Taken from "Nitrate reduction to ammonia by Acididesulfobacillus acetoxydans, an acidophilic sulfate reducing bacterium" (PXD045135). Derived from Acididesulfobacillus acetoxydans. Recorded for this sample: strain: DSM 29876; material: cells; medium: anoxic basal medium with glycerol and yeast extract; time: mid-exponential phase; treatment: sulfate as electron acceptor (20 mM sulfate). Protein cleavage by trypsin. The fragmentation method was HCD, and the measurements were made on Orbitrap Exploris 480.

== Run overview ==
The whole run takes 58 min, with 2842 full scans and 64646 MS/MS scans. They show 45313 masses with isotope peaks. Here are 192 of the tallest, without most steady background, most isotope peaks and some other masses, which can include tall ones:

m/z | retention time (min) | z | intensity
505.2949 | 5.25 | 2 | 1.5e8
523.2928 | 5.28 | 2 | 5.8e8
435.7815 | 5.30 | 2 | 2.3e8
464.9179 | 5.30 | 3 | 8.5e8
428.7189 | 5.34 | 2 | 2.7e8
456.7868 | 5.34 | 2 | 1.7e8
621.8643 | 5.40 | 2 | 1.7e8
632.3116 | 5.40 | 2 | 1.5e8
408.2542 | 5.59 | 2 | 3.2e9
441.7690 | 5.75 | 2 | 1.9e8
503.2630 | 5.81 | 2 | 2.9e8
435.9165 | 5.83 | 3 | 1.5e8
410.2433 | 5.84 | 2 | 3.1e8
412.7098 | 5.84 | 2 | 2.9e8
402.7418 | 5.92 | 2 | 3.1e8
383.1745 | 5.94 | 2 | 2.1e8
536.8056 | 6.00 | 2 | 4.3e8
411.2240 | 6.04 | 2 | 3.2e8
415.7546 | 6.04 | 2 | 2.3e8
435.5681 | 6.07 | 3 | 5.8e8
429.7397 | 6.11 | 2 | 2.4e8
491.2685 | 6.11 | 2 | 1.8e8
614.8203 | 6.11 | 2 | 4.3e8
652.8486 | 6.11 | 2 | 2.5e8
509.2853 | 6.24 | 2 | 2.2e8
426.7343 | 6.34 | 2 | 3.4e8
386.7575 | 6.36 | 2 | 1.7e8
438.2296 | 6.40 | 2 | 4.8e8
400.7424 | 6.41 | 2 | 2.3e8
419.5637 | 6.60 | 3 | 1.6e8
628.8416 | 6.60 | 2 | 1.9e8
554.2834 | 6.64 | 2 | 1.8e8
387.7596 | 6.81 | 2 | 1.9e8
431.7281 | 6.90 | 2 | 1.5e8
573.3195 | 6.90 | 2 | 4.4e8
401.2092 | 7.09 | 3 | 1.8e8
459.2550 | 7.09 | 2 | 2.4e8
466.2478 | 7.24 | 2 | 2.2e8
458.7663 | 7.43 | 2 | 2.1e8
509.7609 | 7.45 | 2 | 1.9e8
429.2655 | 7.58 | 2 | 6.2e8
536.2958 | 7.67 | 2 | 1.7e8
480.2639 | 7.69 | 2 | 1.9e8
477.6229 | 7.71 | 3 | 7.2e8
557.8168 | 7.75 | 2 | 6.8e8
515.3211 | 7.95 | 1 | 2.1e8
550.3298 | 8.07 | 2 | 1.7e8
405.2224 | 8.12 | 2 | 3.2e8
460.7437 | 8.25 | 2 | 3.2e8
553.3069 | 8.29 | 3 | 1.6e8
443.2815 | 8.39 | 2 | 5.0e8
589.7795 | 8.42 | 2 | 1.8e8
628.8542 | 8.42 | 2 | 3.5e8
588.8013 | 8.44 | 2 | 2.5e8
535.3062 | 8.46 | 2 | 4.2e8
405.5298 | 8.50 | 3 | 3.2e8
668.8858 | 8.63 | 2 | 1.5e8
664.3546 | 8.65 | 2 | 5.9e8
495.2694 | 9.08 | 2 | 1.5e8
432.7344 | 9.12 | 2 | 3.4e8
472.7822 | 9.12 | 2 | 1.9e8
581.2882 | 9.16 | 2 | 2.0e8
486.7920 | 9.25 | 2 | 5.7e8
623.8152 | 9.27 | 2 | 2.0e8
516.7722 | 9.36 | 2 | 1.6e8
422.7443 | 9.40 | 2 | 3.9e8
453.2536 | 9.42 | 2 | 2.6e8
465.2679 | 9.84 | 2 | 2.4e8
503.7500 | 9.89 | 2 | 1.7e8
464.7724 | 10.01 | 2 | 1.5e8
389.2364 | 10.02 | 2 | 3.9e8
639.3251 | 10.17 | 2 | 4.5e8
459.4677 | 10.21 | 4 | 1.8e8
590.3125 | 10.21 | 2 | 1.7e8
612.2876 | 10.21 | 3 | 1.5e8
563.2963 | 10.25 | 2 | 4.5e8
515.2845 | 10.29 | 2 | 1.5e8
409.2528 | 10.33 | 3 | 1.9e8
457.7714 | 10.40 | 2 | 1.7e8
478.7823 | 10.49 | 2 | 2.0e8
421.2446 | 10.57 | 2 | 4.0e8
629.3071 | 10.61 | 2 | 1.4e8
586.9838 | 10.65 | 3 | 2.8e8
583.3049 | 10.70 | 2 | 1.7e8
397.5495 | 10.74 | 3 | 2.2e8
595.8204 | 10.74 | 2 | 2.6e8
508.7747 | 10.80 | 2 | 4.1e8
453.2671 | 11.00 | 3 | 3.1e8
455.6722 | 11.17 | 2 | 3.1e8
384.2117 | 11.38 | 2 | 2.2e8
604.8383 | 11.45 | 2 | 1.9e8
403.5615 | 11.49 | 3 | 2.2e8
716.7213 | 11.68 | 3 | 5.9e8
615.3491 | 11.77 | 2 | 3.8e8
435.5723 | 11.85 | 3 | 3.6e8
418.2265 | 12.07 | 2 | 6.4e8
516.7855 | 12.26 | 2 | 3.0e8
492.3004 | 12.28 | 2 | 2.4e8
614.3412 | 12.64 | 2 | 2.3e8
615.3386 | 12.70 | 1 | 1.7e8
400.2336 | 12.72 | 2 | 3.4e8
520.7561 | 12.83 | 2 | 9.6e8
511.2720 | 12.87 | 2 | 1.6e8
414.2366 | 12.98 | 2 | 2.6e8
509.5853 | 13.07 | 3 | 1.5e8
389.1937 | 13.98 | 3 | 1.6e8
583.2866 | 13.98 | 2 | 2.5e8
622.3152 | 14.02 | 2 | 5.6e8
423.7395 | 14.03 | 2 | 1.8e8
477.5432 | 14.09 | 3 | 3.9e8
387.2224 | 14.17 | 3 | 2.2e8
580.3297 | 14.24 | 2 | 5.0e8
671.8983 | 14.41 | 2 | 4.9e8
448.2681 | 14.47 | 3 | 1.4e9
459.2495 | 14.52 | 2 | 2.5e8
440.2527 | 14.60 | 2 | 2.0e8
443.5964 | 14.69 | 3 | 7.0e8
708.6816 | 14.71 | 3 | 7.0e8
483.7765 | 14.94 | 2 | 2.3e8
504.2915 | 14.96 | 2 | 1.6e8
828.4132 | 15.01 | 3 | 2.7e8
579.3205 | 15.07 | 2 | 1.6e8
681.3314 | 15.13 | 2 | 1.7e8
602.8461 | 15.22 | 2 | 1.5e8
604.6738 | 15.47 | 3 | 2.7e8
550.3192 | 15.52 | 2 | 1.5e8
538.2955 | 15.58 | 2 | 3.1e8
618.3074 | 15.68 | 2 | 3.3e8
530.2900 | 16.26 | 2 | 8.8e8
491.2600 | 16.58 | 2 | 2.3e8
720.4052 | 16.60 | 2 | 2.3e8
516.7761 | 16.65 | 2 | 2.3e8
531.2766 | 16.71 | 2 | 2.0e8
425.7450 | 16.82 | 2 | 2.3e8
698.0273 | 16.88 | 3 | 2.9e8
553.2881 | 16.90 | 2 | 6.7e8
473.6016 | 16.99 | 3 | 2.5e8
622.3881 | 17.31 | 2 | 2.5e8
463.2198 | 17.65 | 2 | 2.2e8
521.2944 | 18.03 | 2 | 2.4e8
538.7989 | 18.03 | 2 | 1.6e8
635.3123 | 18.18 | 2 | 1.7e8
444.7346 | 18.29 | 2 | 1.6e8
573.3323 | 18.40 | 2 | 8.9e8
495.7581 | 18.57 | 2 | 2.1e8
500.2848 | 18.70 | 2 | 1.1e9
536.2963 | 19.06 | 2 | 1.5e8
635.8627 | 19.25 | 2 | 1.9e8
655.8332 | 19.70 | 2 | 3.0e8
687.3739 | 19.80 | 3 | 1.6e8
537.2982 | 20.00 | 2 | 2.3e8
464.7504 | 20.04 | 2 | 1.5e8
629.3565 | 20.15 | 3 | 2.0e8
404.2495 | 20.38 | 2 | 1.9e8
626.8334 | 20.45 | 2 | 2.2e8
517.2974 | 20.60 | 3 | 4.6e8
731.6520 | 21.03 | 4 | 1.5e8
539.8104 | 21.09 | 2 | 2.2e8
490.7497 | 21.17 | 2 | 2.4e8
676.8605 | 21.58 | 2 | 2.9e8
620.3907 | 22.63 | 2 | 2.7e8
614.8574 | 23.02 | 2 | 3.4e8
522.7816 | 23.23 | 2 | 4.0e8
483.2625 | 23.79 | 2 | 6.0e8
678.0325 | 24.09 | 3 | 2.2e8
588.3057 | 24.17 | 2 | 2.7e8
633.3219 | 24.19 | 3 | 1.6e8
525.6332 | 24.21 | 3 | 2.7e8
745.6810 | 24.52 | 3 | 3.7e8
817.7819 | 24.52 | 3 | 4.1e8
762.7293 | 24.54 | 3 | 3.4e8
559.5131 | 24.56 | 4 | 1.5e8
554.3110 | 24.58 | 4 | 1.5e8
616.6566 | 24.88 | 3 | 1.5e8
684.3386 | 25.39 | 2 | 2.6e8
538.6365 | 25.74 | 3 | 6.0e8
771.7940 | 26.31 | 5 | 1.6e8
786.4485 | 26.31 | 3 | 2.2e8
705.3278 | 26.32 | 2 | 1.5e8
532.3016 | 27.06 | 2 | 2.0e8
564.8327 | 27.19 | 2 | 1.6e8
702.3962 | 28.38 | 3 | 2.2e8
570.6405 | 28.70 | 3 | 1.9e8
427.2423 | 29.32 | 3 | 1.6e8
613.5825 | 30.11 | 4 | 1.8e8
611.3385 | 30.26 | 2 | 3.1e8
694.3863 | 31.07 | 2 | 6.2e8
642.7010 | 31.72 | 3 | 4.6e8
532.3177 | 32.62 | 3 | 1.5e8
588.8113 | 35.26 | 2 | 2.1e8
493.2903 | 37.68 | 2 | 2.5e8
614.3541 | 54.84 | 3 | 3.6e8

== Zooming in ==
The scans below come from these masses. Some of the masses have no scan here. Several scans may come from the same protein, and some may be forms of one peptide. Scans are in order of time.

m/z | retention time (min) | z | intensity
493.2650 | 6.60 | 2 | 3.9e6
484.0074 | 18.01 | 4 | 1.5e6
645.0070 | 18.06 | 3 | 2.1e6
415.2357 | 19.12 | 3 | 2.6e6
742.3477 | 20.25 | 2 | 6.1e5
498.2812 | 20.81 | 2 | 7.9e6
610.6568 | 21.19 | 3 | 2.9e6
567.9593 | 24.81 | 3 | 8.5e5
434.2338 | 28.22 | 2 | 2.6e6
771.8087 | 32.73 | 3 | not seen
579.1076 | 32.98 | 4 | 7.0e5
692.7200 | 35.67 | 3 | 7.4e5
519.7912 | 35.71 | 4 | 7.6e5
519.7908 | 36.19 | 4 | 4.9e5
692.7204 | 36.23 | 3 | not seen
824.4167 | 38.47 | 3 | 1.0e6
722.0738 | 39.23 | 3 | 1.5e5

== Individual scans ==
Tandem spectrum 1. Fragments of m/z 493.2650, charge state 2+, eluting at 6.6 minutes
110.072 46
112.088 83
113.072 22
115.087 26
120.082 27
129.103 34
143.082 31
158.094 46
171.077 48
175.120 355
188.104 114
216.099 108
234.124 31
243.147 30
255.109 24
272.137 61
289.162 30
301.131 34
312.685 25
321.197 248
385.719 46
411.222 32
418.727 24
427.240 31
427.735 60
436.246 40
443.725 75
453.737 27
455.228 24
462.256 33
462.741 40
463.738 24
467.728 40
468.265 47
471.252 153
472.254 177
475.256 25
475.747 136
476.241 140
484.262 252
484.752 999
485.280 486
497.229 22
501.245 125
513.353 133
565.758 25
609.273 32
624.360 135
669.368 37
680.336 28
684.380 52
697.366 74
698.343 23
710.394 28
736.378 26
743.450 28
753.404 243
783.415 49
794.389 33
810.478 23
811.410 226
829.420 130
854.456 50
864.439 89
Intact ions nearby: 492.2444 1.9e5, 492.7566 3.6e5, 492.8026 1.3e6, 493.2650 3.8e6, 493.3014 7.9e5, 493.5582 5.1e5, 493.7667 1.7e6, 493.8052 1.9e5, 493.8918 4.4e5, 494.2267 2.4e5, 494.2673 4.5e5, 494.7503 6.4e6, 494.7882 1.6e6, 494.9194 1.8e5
Explained peaks: p-NH3++ = 484.752, y4 = 485.280, y1 = 175.120, p-H2O++ = 484.262, y5++ = 321.197, y6-NH3 = 753.404, b7 = 811.410, y5-NH3 = 624.360, b4 = 501.245, a2 = 188.104, b2 = 216.099, immonium R-NH3 = 112.088, b6 = 697.366, y2-NH3 = 272.137, y7-NH3++ = 427.735, y7-NH3 = 854.456, a7 = 783.415, y6++ = 385.719, y1-NH3 = 158.094, y7++ = 436.246, a6 = 669.368, b7-NH3 = 794.389, y7-H2O++ = 427.240, y4++ = 243.147, y2 = 289.162, b6-NH3 = 680.336, y5-NH3++ = 312.685
Peptide call: NTERPVNR
Match probability: 99%

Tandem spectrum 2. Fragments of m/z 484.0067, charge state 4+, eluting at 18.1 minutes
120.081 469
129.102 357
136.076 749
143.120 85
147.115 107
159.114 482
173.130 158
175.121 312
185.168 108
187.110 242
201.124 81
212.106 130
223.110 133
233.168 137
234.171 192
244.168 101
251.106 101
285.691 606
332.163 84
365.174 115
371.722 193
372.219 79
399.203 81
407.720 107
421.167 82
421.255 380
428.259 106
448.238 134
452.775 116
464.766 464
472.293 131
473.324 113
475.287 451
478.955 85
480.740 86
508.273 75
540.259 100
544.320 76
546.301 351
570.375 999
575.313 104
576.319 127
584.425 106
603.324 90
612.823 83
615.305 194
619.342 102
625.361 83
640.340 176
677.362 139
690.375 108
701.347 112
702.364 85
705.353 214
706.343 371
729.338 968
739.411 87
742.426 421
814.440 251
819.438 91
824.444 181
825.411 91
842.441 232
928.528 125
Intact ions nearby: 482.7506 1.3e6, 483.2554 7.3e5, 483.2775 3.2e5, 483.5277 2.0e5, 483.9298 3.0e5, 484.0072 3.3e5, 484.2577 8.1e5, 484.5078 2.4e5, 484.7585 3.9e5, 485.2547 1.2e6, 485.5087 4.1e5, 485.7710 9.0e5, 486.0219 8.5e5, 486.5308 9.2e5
Explained peaks: y5 = 570.375, b6 = 729.338, immonium Y = 136.076, y5++ = 285.691, SV-CO internal = 159.114, y9++ = 464.766, y7 = 742.426, y8++ = 421.255, y10++ = 546.301, y1 = 175.121, y15-H2O++ = 814.440, SV internal = 187.110, b5 = 615.305, y7++ = 371.722, YS-CO internal = 223.110, y9 = 928.528, b6++ = 365.174, y4 = 473.324, a6 = 701.347, YS internal = 251.106
Peptide call: MRPTENIYSVGDPGKIR
Match probability: 99%

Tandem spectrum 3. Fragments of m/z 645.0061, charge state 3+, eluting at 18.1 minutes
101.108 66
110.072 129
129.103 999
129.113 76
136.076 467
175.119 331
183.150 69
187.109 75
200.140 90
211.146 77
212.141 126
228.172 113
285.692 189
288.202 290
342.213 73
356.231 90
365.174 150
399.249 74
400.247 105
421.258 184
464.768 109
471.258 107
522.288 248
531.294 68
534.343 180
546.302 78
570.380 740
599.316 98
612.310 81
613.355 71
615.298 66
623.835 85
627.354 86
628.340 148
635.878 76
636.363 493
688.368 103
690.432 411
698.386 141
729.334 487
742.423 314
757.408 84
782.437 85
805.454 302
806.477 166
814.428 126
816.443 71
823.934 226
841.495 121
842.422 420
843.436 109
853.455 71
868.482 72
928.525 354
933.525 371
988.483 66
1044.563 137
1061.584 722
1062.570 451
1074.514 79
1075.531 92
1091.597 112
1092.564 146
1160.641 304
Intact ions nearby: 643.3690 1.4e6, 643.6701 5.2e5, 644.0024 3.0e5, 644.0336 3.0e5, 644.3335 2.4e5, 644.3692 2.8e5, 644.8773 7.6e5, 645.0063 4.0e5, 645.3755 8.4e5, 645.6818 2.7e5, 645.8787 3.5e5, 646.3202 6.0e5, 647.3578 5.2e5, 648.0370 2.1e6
The same neutral mass as scan 2, in a different charge state and at about the same time. Recurring here: scan 2's y1, y5, y5++, y7, y8++, y9, y9++ and y10++.
Explained peaks: y5 = 570.380, b6 = 729.334, immonium Y = 136.076, b7 = 842.422, y9 = 928.525, y1 = 175.119, y7 = 742.423, y2 = 288.202, y5++ = 285.692, y8++ = 421.258, b6++ = 365.174, y15-H2O++ = 814.428, y8 = 841.495, y10 = 1091.597, y9++ = 464.768, y3-NH3++ = 200.140, b9-H2O = 1074.514, y10++ = 546.302, immonium R = 129.113, immonium K = 101.108, b5 = 615.298
Peptide call: MRPTENIYSVGDPGKIR
Match probability: 99%
Probably co-isolated: KVQQDGVIFVR (2+), giving b2 = 228.172, b3 = 356.231, y4 = 534.343, b5 = 599.316, y6 = 690.432, y8 = 933.525, y9 = 1061.584

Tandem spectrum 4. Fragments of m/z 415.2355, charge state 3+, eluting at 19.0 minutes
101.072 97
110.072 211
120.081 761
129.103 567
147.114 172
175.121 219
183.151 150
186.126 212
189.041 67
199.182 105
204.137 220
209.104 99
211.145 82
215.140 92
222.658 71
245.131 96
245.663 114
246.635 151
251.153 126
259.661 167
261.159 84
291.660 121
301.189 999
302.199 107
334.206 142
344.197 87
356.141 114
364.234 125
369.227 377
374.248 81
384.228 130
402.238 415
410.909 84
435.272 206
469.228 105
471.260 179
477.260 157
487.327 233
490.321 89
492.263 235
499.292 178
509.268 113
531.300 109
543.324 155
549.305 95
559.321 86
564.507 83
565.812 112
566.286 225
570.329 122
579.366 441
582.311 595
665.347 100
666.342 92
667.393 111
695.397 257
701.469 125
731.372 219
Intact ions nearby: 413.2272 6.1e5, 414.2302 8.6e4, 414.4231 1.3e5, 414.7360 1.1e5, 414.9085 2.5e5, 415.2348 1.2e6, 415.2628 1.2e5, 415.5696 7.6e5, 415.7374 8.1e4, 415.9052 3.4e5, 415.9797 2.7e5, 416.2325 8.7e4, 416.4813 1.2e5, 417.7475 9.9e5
Explained peaks: y3 = 301.189, immonium F = 120.081, b5 = 582.311, y1-H2O = 129.103, y4 = 402.238, b6 = 695.397, y2 = 204.137, y2-H2O = 186.126, immonium H = 110.072, b4 = 435.272, y1 = 147.114, y4-H2O = 384.228, LH internal = 251.153, b3 = 364.234, b5++ = 291.660, HAM(ox) internal = 356.141, y9++ = 509.268, y10++ = 565.812, y5-H2O = 531.300, LHAM(ox) internal = 469.228, a2 = 199.182, HA internal = 209.104, y5 = 549.305, IF internal = 261.159
Peptide call: LLHAM(ox)IFTPGK
Match probability: 99%

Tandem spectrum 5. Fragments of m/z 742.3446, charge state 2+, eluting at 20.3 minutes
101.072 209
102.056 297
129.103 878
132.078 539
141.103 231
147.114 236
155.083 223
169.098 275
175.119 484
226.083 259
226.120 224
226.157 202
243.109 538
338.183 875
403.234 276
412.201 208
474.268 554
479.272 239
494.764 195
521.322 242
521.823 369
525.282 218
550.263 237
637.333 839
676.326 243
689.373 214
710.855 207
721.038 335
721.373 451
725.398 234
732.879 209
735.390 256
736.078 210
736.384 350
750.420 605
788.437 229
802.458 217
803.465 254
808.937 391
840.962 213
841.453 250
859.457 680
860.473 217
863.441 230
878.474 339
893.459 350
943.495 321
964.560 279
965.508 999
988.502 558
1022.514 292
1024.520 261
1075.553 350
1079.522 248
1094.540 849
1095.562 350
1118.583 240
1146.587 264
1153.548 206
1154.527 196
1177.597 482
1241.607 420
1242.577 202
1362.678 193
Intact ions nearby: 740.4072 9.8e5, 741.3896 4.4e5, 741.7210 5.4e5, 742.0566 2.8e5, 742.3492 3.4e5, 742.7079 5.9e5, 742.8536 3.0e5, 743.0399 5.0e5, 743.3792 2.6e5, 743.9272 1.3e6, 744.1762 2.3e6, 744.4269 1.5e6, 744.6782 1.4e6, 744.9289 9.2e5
Explained peaks: y8 = 965.508, y9 = 1094.540, y5 = 637.333, y6 = 750.420, y4 = 474.268, b2 = 243.109, y1 = 175.119, y7 = 878.474, immonium E = 102.056, y3 = 403.234, b2-NH3 = 226.083, y11-H2O++ = 676.326, y7-H2O = 860.473, immonium Q = 101.072
Peptide call: NQM(ox)ESQLYALDR
Match probability: 90%

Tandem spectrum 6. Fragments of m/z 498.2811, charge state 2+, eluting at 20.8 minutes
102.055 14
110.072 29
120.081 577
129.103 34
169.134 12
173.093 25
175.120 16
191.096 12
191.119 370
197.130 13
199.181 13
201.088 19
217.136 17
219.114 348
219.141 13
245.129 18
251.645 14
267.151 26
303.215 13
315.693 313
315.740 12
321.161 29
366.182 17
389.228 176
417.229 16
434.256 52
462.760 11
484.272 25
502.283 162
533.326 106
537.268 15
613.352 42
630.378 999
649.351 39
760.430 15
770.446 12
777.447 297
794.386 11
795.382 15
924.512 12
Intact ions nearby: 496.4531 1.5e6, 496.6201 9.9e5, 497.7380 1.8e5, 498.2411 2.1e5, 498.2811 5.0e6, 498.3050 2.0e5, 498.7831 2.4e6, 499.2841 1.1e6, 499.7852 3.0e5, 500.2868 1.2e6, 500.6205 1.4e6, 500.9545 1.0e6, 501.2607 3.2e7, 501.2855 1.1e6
Explained peaks: y5 = 630.378, immonium F = 120.081, a2 = 191.119, b2 = 219.114, y5++ = 315.693, y6 = 777.447, y6++ = 389.228, y4 = 533.326, y3 = 434.256, y5-NH3 = 613.352, y1-H2O = 129.103, PVMR internal = 484.272, FP internal = 245.129, FP-CO internal = 217.136, b3 = 366.182, y3-NH3 = 417.229, y2 = 303.215, PV internal = 197.130, PV-CO internal = 169.134, y7 = 924.512, y7++ = 462.760
Peptide call: AFFPVMRK
Match probability: 99%

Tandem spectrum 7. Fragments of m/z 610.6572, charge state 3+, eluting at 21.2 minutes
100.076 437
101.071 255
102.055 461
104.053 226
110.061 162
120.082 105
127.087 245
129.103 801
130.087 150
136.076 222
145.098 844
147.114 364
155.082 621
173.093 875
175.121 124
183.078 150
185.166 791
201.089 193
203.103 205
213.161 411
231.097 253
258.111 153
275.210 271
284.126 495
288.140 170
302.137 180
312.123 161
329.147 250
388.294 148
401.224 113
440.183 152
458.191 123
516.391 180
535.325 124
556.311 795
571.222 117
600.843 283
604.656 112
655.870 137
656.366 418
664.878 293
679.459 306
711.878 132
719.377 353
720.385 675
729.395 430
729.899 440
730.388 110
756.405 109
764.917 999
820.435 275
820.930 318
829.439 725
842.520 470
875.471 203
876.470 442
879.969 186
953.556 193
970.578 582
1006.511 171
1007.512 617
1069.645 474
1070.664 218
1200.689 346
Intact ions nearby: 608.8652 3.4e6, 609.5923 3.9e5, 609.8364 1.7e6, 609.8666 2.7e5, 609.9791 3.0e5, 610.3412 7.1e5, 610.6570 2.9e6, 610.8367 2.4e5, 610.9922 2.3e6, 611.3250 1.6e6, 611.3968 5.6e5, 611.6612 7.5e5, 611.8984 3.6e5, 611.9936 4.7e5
Explained peaks: y12++ = 764.917, b2 = 173.093, a2 = 145.098, y1-H2O = 129.103, y13++ = 829.439, b2-H2O = 155.082, y7 = 970.578, b3-H2O = 284.126, y8 = 1069.645, y6 = 842.520, immonium E = 102.055, y11++ isotope = 729.899, y11++ = 729.395, y10-NH3++ = 656.366, y1 = 147.114, y9 = 1200.689, y13-NH3++ = 820.930, y5 = 679.459, y10++ = 664.878, y9++ = 600.843, y13-H2O++ = 820.435, y2 = 275.210, immonium Q = 101.071, TE internal = 231.097, AEQ internal = 329.147, immonium M = 104.053, immonium Y = 136.076, TE-CO internal = 203.103, y7-NH3 = 953.556, EA internal = 201.089, y14++ = 879.969, y4 = 516.391, b3 = 302.137, EQ internal = 258.111, y1-NH3 = 130.087, EA-H2O internal = 183.078, y3 = 388.294, y8++ = 535.325, EAEQ internal = 458.191, p-H2O+++ = 604.656, y12-NH3++ = 756.405
Peptide call: ATEAEQMVQYYKLKK
Match probability: 99%
Probably co-isolated: VIMGVYPPSAGK (2+), giving b2 = 213.161, b4 = 401.224, y6 = 556.311, y7 = 719.377, y9 = 875.471, y10 = 1006.511

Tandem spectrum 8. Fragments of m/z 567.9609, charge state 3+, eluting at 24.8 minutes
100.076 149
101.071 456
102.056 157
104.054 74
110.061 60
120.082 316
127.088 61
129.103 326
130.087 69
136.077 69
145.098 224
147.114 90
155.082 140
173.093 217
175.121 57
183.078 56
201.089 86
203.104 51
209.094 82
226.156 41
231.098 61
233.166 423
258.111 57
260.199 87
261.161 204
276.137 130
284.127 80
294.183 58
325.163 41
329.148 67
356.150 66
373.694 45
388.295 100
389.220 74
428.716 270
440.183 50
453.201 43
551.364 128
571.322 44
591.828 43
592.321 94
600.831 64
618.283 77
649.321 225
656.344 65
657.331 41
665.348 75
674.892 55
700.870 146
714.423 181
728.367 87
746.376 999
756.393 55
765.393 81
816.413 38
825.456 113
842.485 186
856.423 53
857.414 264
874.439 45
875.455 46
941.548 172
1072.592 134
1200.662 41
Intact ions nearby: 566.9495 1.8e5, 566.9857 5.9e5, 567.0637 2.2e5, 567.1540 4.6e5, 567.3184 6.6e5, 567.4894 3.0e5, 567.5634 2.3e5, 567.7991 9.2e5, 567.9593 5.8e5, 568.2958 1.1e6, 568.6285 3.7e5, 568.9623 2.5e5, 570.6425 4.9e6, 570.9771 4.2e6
Relative to scan 7, the neutral mass is about 128.09 Da lighter. Recurring here: scan 7's b2 and y1. Shifted by that mass: scan 7's y3 to 260.199 (y2 here), y4 to 388.295 (y3 here), y5 to 551.364 (y4 here), y6 to 714.423 (y5 here), y7 to 842.485 (y6 here).
Explained peaks: immonium Q = 101.071, y1-H2O = 129.103, a2 = 145.098, b2 = 173.093, y6 = 842.485, y5 = 714.423, y7 = 941.548, immonium E = 102.056, y11++ = 700.870, b2-H2O = 155.082, y8 = 1072.592, y4 = 551.364, y6-NH3 = 825.456, y3 = 388.295, y9-NH3++ = 592.321, y1 = 147.114, y2 = 260.199, y12++ = 765.393, b3-H2O = 284.127, y10++ = 665.348, immonium M = 104.054, y1-NH3 = 130.087, immonium Y = 136.077, AEQ internal = 329.148, y10-H2O++ = 656.344, y9++ = 600.831, y12-H2O++ = 756.393, y9 = 1200.662
Peptide call: ATEAEQMVQYYKLK
Match probability: 99%

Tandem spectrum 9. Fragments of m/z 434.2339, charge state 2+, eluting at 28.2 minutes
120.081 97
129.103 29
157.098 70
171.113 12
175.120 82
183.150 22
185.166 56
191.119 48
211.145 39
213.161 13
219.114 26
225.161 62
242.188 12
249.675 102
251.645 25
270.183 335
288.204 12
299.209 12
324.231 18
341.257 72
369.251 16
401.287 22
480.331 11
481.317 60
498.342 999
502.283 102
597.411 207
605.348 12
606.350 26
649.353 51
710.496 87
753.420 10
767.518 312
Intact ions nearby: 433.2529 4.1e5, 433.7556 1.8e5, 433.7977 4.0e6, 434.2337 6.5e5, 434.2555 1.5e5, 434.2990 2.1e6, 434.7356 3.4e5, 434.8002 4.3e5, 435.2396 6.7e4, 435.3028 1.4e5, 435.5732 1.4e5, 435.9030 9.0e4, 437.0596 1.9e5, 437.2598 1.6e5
Compared with scan 6, this peptide measures about 128.09 Da lighter. Recurring here: that scan's b2. Shifted by that mass, divided by the ion's charge: that scan's y2 to 175.120 (y1 here), y5 to 502.283 (y4 here), y5++ to 251.645 (y4++ here), y6 to 649.353 (y5 here).
Explained peaks: y4 = 502.283, immonium F = 120.081, y1 = 175.120, y5 = 649.353, a2 = 191.119, b2 = 219.114, y4++ = 251.645
Peptide call: AFFPVMR
Match probability: 90%
Probably co-isolated: VGLVPILR (2+), giving b2 = 157.098, b3 = 270.183, y2 = 288.204, b4 = 369.251, y3 = 401.287, y4 = 498.342, y5 = 597.411, y6 = 710.496, y7 = 767.518

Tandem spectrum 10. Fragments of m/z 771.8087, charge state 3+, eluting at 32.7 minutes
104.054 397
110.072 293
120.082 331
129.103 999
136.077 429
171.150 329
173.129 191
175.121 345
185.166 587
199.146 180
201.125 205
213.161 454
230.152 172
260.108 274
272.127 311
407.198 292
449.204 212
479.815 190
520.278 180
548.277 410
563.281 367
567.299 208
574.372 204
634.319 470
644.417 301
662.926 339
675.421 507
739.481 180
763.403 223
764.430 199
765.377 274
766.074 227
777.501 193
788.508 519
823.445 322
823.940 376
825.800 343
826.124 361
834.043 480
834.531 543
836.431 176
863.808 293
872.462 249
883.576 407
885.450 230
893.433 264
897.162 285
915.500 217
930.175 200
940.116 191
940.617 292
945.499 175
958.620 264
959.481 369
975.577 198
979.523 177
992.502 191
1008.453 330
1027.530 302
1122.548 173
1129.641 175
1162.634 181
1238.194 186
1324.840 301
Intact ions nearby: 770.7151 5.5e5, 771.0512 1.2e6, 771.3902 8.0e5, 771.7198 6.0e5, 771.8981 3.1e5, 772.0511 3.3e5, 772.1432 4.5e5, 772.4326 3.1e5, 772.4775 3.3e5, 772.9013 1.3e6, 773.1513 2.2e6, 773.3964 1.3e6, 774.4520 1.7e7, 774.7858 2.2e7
Explained peaks: a2 = 129.103, y7 = 788.508, y6 = 675.421, y16++ = 834.043, immonium Y = 136.077, b5 = 548.277, y17++ = 883.576, y1 = 175.121, y13++ = 662.926, b3 = 272.127, y13 = 1324.840, y18++ isotope = 940.617, y9 = 958.620, GDYL internal = 449.204, y5 = 574.372, y15++ = 777.501, y18++ = 940.116, y9++ = 479.815, a5 = 520.278
Peptide call: VGDYLVLTKPLGVGIITTGIKR
Match probability: 99%

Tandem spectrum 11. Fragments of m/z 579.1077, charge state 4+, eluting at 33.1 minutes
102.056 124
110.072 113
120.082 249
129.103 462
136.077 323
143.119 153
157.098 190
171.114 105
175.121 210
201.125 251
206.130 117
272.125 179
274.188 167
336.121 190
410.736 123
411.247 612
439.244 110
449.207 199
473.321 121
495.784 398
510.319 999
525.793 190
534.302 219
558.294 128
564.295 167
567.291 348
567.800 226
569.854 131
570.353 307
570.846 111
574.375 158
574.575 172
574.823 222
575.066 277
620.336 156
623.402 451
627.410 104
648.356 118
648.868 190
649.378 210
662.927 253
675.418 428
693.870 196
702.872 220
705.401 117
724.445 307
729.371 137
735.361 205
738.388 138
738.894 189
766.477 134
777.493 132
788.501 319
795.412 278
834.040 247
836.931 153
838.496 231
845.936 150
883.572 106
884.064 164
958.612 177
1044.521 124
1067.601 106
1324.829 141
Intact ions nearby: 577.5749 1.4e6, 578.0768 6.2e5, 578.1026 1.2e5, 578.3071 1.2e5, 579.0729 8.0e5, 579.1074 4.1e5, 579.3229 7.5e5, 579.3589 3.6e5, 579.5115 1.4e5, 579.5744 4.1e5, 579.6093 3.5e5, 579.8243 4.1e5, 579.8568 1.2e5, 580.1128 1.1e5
Same neutral mass as scan 10, at another charge and at about the same time. Shared peaks include scan 10's y6, y7, y9, y13, y13++, y15++, y16++ and y17++.
Explained peaks: a2 = 129.103, y6 = 675.418, immonium Y = 136.077, y7 = 788.501, y13++ = 662.927, y16++ = 834.040, y1 = 175.121, GDYL internal = 449.207, b2 = 157.098, GDY internal = 336.121, b3 = 272.125, y9 = 958.612, y5 = 574.375, y13 = 1324.829, y15++ = 777.493, y4 = 473.321, y17++ = 883.572
Peptide call: VGDYLVLTKPLGVGIITTGIKR
Match probability: 99%

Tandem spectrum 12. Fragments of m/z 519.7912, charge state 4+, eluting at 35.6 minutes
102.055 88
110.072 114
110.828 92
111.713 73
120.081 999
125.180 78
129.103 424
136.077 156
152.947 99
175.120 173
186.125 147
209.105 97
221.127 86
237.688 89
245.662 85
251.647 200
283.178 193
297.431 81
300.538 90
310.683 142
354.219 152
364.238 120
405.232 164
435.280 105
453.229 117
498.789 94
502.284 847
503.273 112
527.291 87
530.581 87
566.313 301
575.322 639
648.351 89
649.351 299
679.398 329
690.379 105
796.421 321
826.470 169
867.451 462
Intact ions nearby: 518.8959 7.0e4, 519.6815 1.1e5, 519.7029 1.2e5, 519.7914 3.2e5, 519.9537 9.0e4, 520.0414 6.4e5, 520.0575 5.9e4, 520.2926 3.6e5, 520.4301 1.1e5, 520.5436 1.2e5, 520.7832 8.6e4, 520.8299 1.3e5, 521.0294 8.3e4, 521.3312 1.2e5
Compared with scan 9, the neutral mass is about 1208.68 Da heavier. Recurring here: scan 9's y1, y4, y4++ and y5.
Explained peaks: immonium F = 120.081, y4 = 502.284, y10++ = 575.322, y7 = 867.451, b6 = 679.398, y6 = 796.421, b5 = 566.313, y5 = 649.351, y4++ = 251.647, PGK internal = 283.178, y1 = 175.120, b7 = 826.470, y3 = 405.232, GK internal = 186.125, b3 = 364.238, LHAM internal = 453.229, immonium H = 110.072, b4 = 435.280, y12-H2O++ = 690.379, HA internal = 209.105, PGKAFF internal = 648.351
Peptide call: LLHAMIFTPGKAFFPVMR
Match probability: 99%

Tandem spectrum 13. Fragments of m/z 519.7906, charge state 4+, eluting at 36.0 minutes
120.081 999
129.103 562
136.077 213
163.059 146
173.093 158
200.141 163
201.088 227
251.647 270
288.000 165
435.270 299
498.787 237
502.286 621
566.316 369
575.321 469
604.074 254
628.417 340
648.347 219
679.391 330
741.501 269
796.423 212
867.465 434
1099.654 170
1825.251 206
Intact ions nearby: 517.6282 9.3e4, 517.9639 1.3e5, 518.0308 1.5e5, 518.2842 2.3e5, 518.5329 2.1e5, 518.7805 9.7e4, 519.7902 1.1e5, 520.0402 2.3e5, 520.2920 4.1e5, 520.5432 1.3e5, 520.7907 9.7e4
The same precursor as scan 12 and at about the same time. Recurring here: that scan's b4, b5, b6, y4, y4++, y6, y7 and y10++.
Explained peaks: immonium F = 120.081, y4 = 502.286, y10++ = 575.321, y7 = 867.465, b5 = 566.316, b6 = 679.391, b4 = 435.270, y4++ = 251.647, y6 = 796.423, KA internal = 200.141
Peptide call: LLHAMIFTPGKAFFPVMR
Match probability: 90%

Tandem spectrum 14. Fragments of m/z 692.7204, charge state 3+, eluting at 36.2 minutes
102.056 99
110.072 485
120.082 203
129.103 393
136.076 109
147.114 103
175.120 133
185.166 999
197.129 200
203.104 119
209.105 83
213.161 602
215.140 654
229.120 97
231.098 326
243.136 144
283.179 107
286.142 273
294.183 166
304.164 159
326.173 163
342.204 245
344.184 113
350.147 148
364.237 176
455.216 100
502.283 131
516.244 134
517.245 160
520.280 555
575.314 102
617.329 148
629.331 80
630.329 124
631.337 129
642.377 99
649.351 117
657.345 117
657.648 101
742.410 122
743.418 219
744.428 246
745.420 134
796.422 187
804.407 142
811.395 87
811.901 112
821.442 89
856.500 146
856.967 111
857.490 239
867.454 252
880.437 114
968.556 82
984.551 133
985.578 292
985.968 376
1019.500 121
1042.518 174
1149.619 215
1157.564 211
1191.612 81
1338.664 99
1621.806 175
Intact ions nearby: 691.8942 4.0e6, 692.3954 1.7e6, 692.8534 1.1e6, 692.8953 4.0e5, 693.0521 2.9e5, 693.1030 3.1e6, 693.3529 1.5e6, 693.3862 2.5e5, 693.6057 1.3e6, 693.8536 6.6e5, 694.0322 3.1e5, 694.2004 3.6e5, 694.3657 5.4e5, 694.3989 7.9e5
The same neutral mass as scan 12, in a different charge state. The peaks in common include scan 12's b3, y1, y4, y5, y6, y7 and y10++.
Explained peaks: immonium H = 110.072, y7 = 867.454, y10 = 1149.619, immonium F = 120.082, y6 = 796.422, b3 = 364.237, y11-NH3++ = 617.329, y4-NH3++ = 243.136, y1 = 175.120, y4 = 502.283, y5 = 649.351, y15++ = 856.967, y10++ = 575.314, y14++ = 821.442
Peptide call: LLHAMIFTPGKAFFPVMR
Match probability: 90%
Probably co-isolated: LVEITELPDHPWFTASQFHPEFK (4+), giving y1 = 147.114, b2 = 213.161, y2 = 294.183, b3 = 342.204, y4 = 520.280, y6 = 804.407, y8 = 1019.500, y11 = 1338.664

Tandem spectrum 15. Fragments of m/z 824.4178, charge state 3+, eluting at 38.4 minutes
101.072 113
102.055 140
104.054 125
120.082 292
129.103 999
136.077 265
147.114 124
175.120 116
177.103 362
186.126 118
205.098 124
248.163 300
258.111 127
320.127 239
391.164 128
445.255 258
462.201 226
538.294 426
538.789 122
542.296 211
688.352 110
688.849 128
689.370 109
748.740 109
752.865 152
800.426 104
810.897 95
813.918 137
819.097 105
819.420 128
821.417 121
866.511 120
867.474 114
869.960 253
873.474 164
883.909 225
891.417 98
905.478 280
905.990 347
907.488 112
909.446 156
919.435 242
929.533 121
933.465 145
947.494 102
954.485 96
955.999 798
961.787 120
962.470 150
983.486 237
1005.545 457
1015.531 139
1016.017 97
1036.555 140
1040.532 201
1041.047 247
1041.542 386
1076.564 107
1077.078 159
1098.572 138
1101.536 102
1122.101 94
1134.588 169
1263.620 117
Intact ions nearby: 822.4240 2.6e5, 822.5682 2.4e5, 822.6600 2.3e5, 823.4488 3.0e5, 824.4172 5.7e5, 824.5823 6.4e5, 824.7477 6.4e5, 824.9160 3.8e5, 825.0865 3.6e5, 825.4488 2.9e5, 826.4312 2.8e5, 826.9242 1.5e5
Explained peaks: y1-H2O = 129.103, y17++ = 955.999, y18++ = 1005.545, y19++ isotope = 1041.542, a2 = 177.103, y2 = 248.163, immonium F = 120.082, y16++ = 905.478, immonium Y = 136.077, y15++ = 869.960, y19++ = 1041.047, b3 = 320.127, b5 = 462.201, immonium E = 102.055, b4 = 391.164, DAA internal = 258.111, y1 = 147.114, b2 = 205.098, y12-H2O++ = 689.370, y20++ = 1076.564, b18++ = 947.494
Peptide call: GFDAAVTAIETANLYRSLNTDTK
Match probability: 90%

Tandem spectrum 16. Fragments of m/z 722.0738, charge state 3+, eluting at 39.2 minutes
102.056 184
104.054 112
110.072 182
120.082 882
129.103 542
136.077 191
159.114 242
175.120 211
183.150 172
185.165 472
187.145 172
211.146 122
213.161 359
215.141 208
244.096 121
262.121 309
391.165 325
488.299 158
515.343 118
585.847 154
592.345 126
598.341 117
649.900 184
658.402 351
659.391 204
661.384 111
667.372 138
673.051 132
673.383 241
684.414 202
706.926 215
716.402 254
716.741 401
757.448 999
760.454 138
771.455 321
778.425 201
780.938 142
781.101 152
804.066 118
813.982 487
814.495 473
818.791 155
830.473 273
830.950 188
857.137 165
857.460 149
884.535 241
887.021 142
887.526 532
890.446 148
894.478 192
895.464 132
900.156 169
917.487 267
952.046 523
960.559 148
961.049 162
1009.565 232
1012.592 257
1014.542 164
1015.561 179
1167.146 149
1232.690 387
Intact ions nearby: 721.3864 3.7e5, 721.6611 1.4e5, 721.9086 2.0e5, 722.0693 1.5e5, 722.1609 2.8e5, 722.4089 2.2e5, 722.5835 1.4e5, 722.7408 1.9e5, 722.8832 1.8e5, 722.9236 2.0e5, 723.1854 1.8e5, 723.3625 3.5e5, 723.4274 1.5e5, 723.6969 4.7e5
Explained peaks: y14++ = 757.448, immonium F = 120.082, y16++ = 887.526, y17++ = 952.046, y15++ = 813.982, y7 = 814.495, p-NH3+++ isotope = 716.741, b3 = 391.165, b2 = 262.121, b17++ = 917.487, p-NH3+++ = 716.402, y18+++ isotope = 673.383, y13++ = 706.926, y1 = 175.120, immonium E = 102.056, y12++ = 649.900, y11++ = 585.847, y18+++ = 673.051, y4 = 515.343
Peptide call: FNEFITNKLVSGALDALRR
Match probability: 99%

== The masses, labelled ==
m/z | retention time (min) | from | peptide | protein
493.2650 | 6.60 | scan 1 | NTERPVNR | Methylenetetrahydrofolate reductase (A0A8S0X389)
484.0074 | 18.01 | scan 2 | MRPTENIYSVGDPGKIR | GDP-6-deoxy-D-mannose reductase (A0A8S0Y1K7)
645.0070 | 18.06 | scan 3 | MRPTENIYSVGDPGKIR | GDP-6-deoxy-D-mannose reductase (A0A8S0Y1K7)
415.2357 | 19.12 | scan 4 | LLHAM(ox)IFTPGK | Methylenetetrahydrofolate reductase (A0A8S0X389)
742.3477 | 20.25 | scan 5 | NQM(ox)ESQLYALDR | Methylenetetrahydrofolate reductase (A0A8S0X389)
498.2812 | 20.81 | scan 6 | AFFPVMRK | Methylenetetrahydrofolate reductase (A0A8S0X389)
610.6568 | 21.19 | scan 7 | ATEAEQMVQYYKLKK | Methylenetetrahydrofolate reductase (A0A8S0X389)
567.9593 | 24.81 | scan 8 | ATEAEQMVQYYKLK | Methylenetetrahydrofolate reductase (A0A8S0X389)
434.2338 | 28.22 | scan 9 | AFFPVMR | Methylenetetrahydrofolate reductase (A0A8S0X389)
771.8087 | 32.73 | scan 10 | VGDYLVLTKPLGVGIITTGIKR | selD
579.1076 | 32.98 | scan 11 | VGDYLVLTKPLGVGIITTGIKR | selD
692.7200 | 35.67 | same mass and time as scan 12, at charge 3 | LLHAMIFTPGKAFFPVMR | Methylenetetrahydrofolate reductase (A0A8S0X389)
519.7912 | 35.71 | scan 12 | LLHAMIFTPGKAFFPVMR | Methylenetetrahydrofolate reductase (A0A8S0X389)
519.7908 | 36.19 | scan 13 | LLHAMIFTPGKAFFPVMR | Methylenetetrahydrofolate reductase (A0A8S0X389)
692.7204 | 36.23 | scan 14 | LLHAMIFTPGKAFFPVMR | Methylenetetrahydrofolate reductase (A0A8S0X389)
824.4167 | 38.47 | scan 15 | GFDAAVTAIETANLYRSLNTDTK | ribH
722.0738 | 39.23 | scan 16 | FNEFITNKLVSGALDALRR | ribH

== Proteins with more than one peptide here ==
- Scans 1, 4, 5, 6, 7, 8, 9, 12, 13 and 14: 8 peptides of Methylenetetrahydrofolate reductase (DEACI_0514, A0A8S0X389). These scans cover residues 91-102, 173-187, 342-349 and 367-385 of its 517 residues.
- Scans 15 and 16: 2 peptides of 6,7-dimethyl-8-ribityllumazine synthase (ribH, A0A8S0WZ77). These scans cover residues 22-40 and 136-158 of its 158 residues.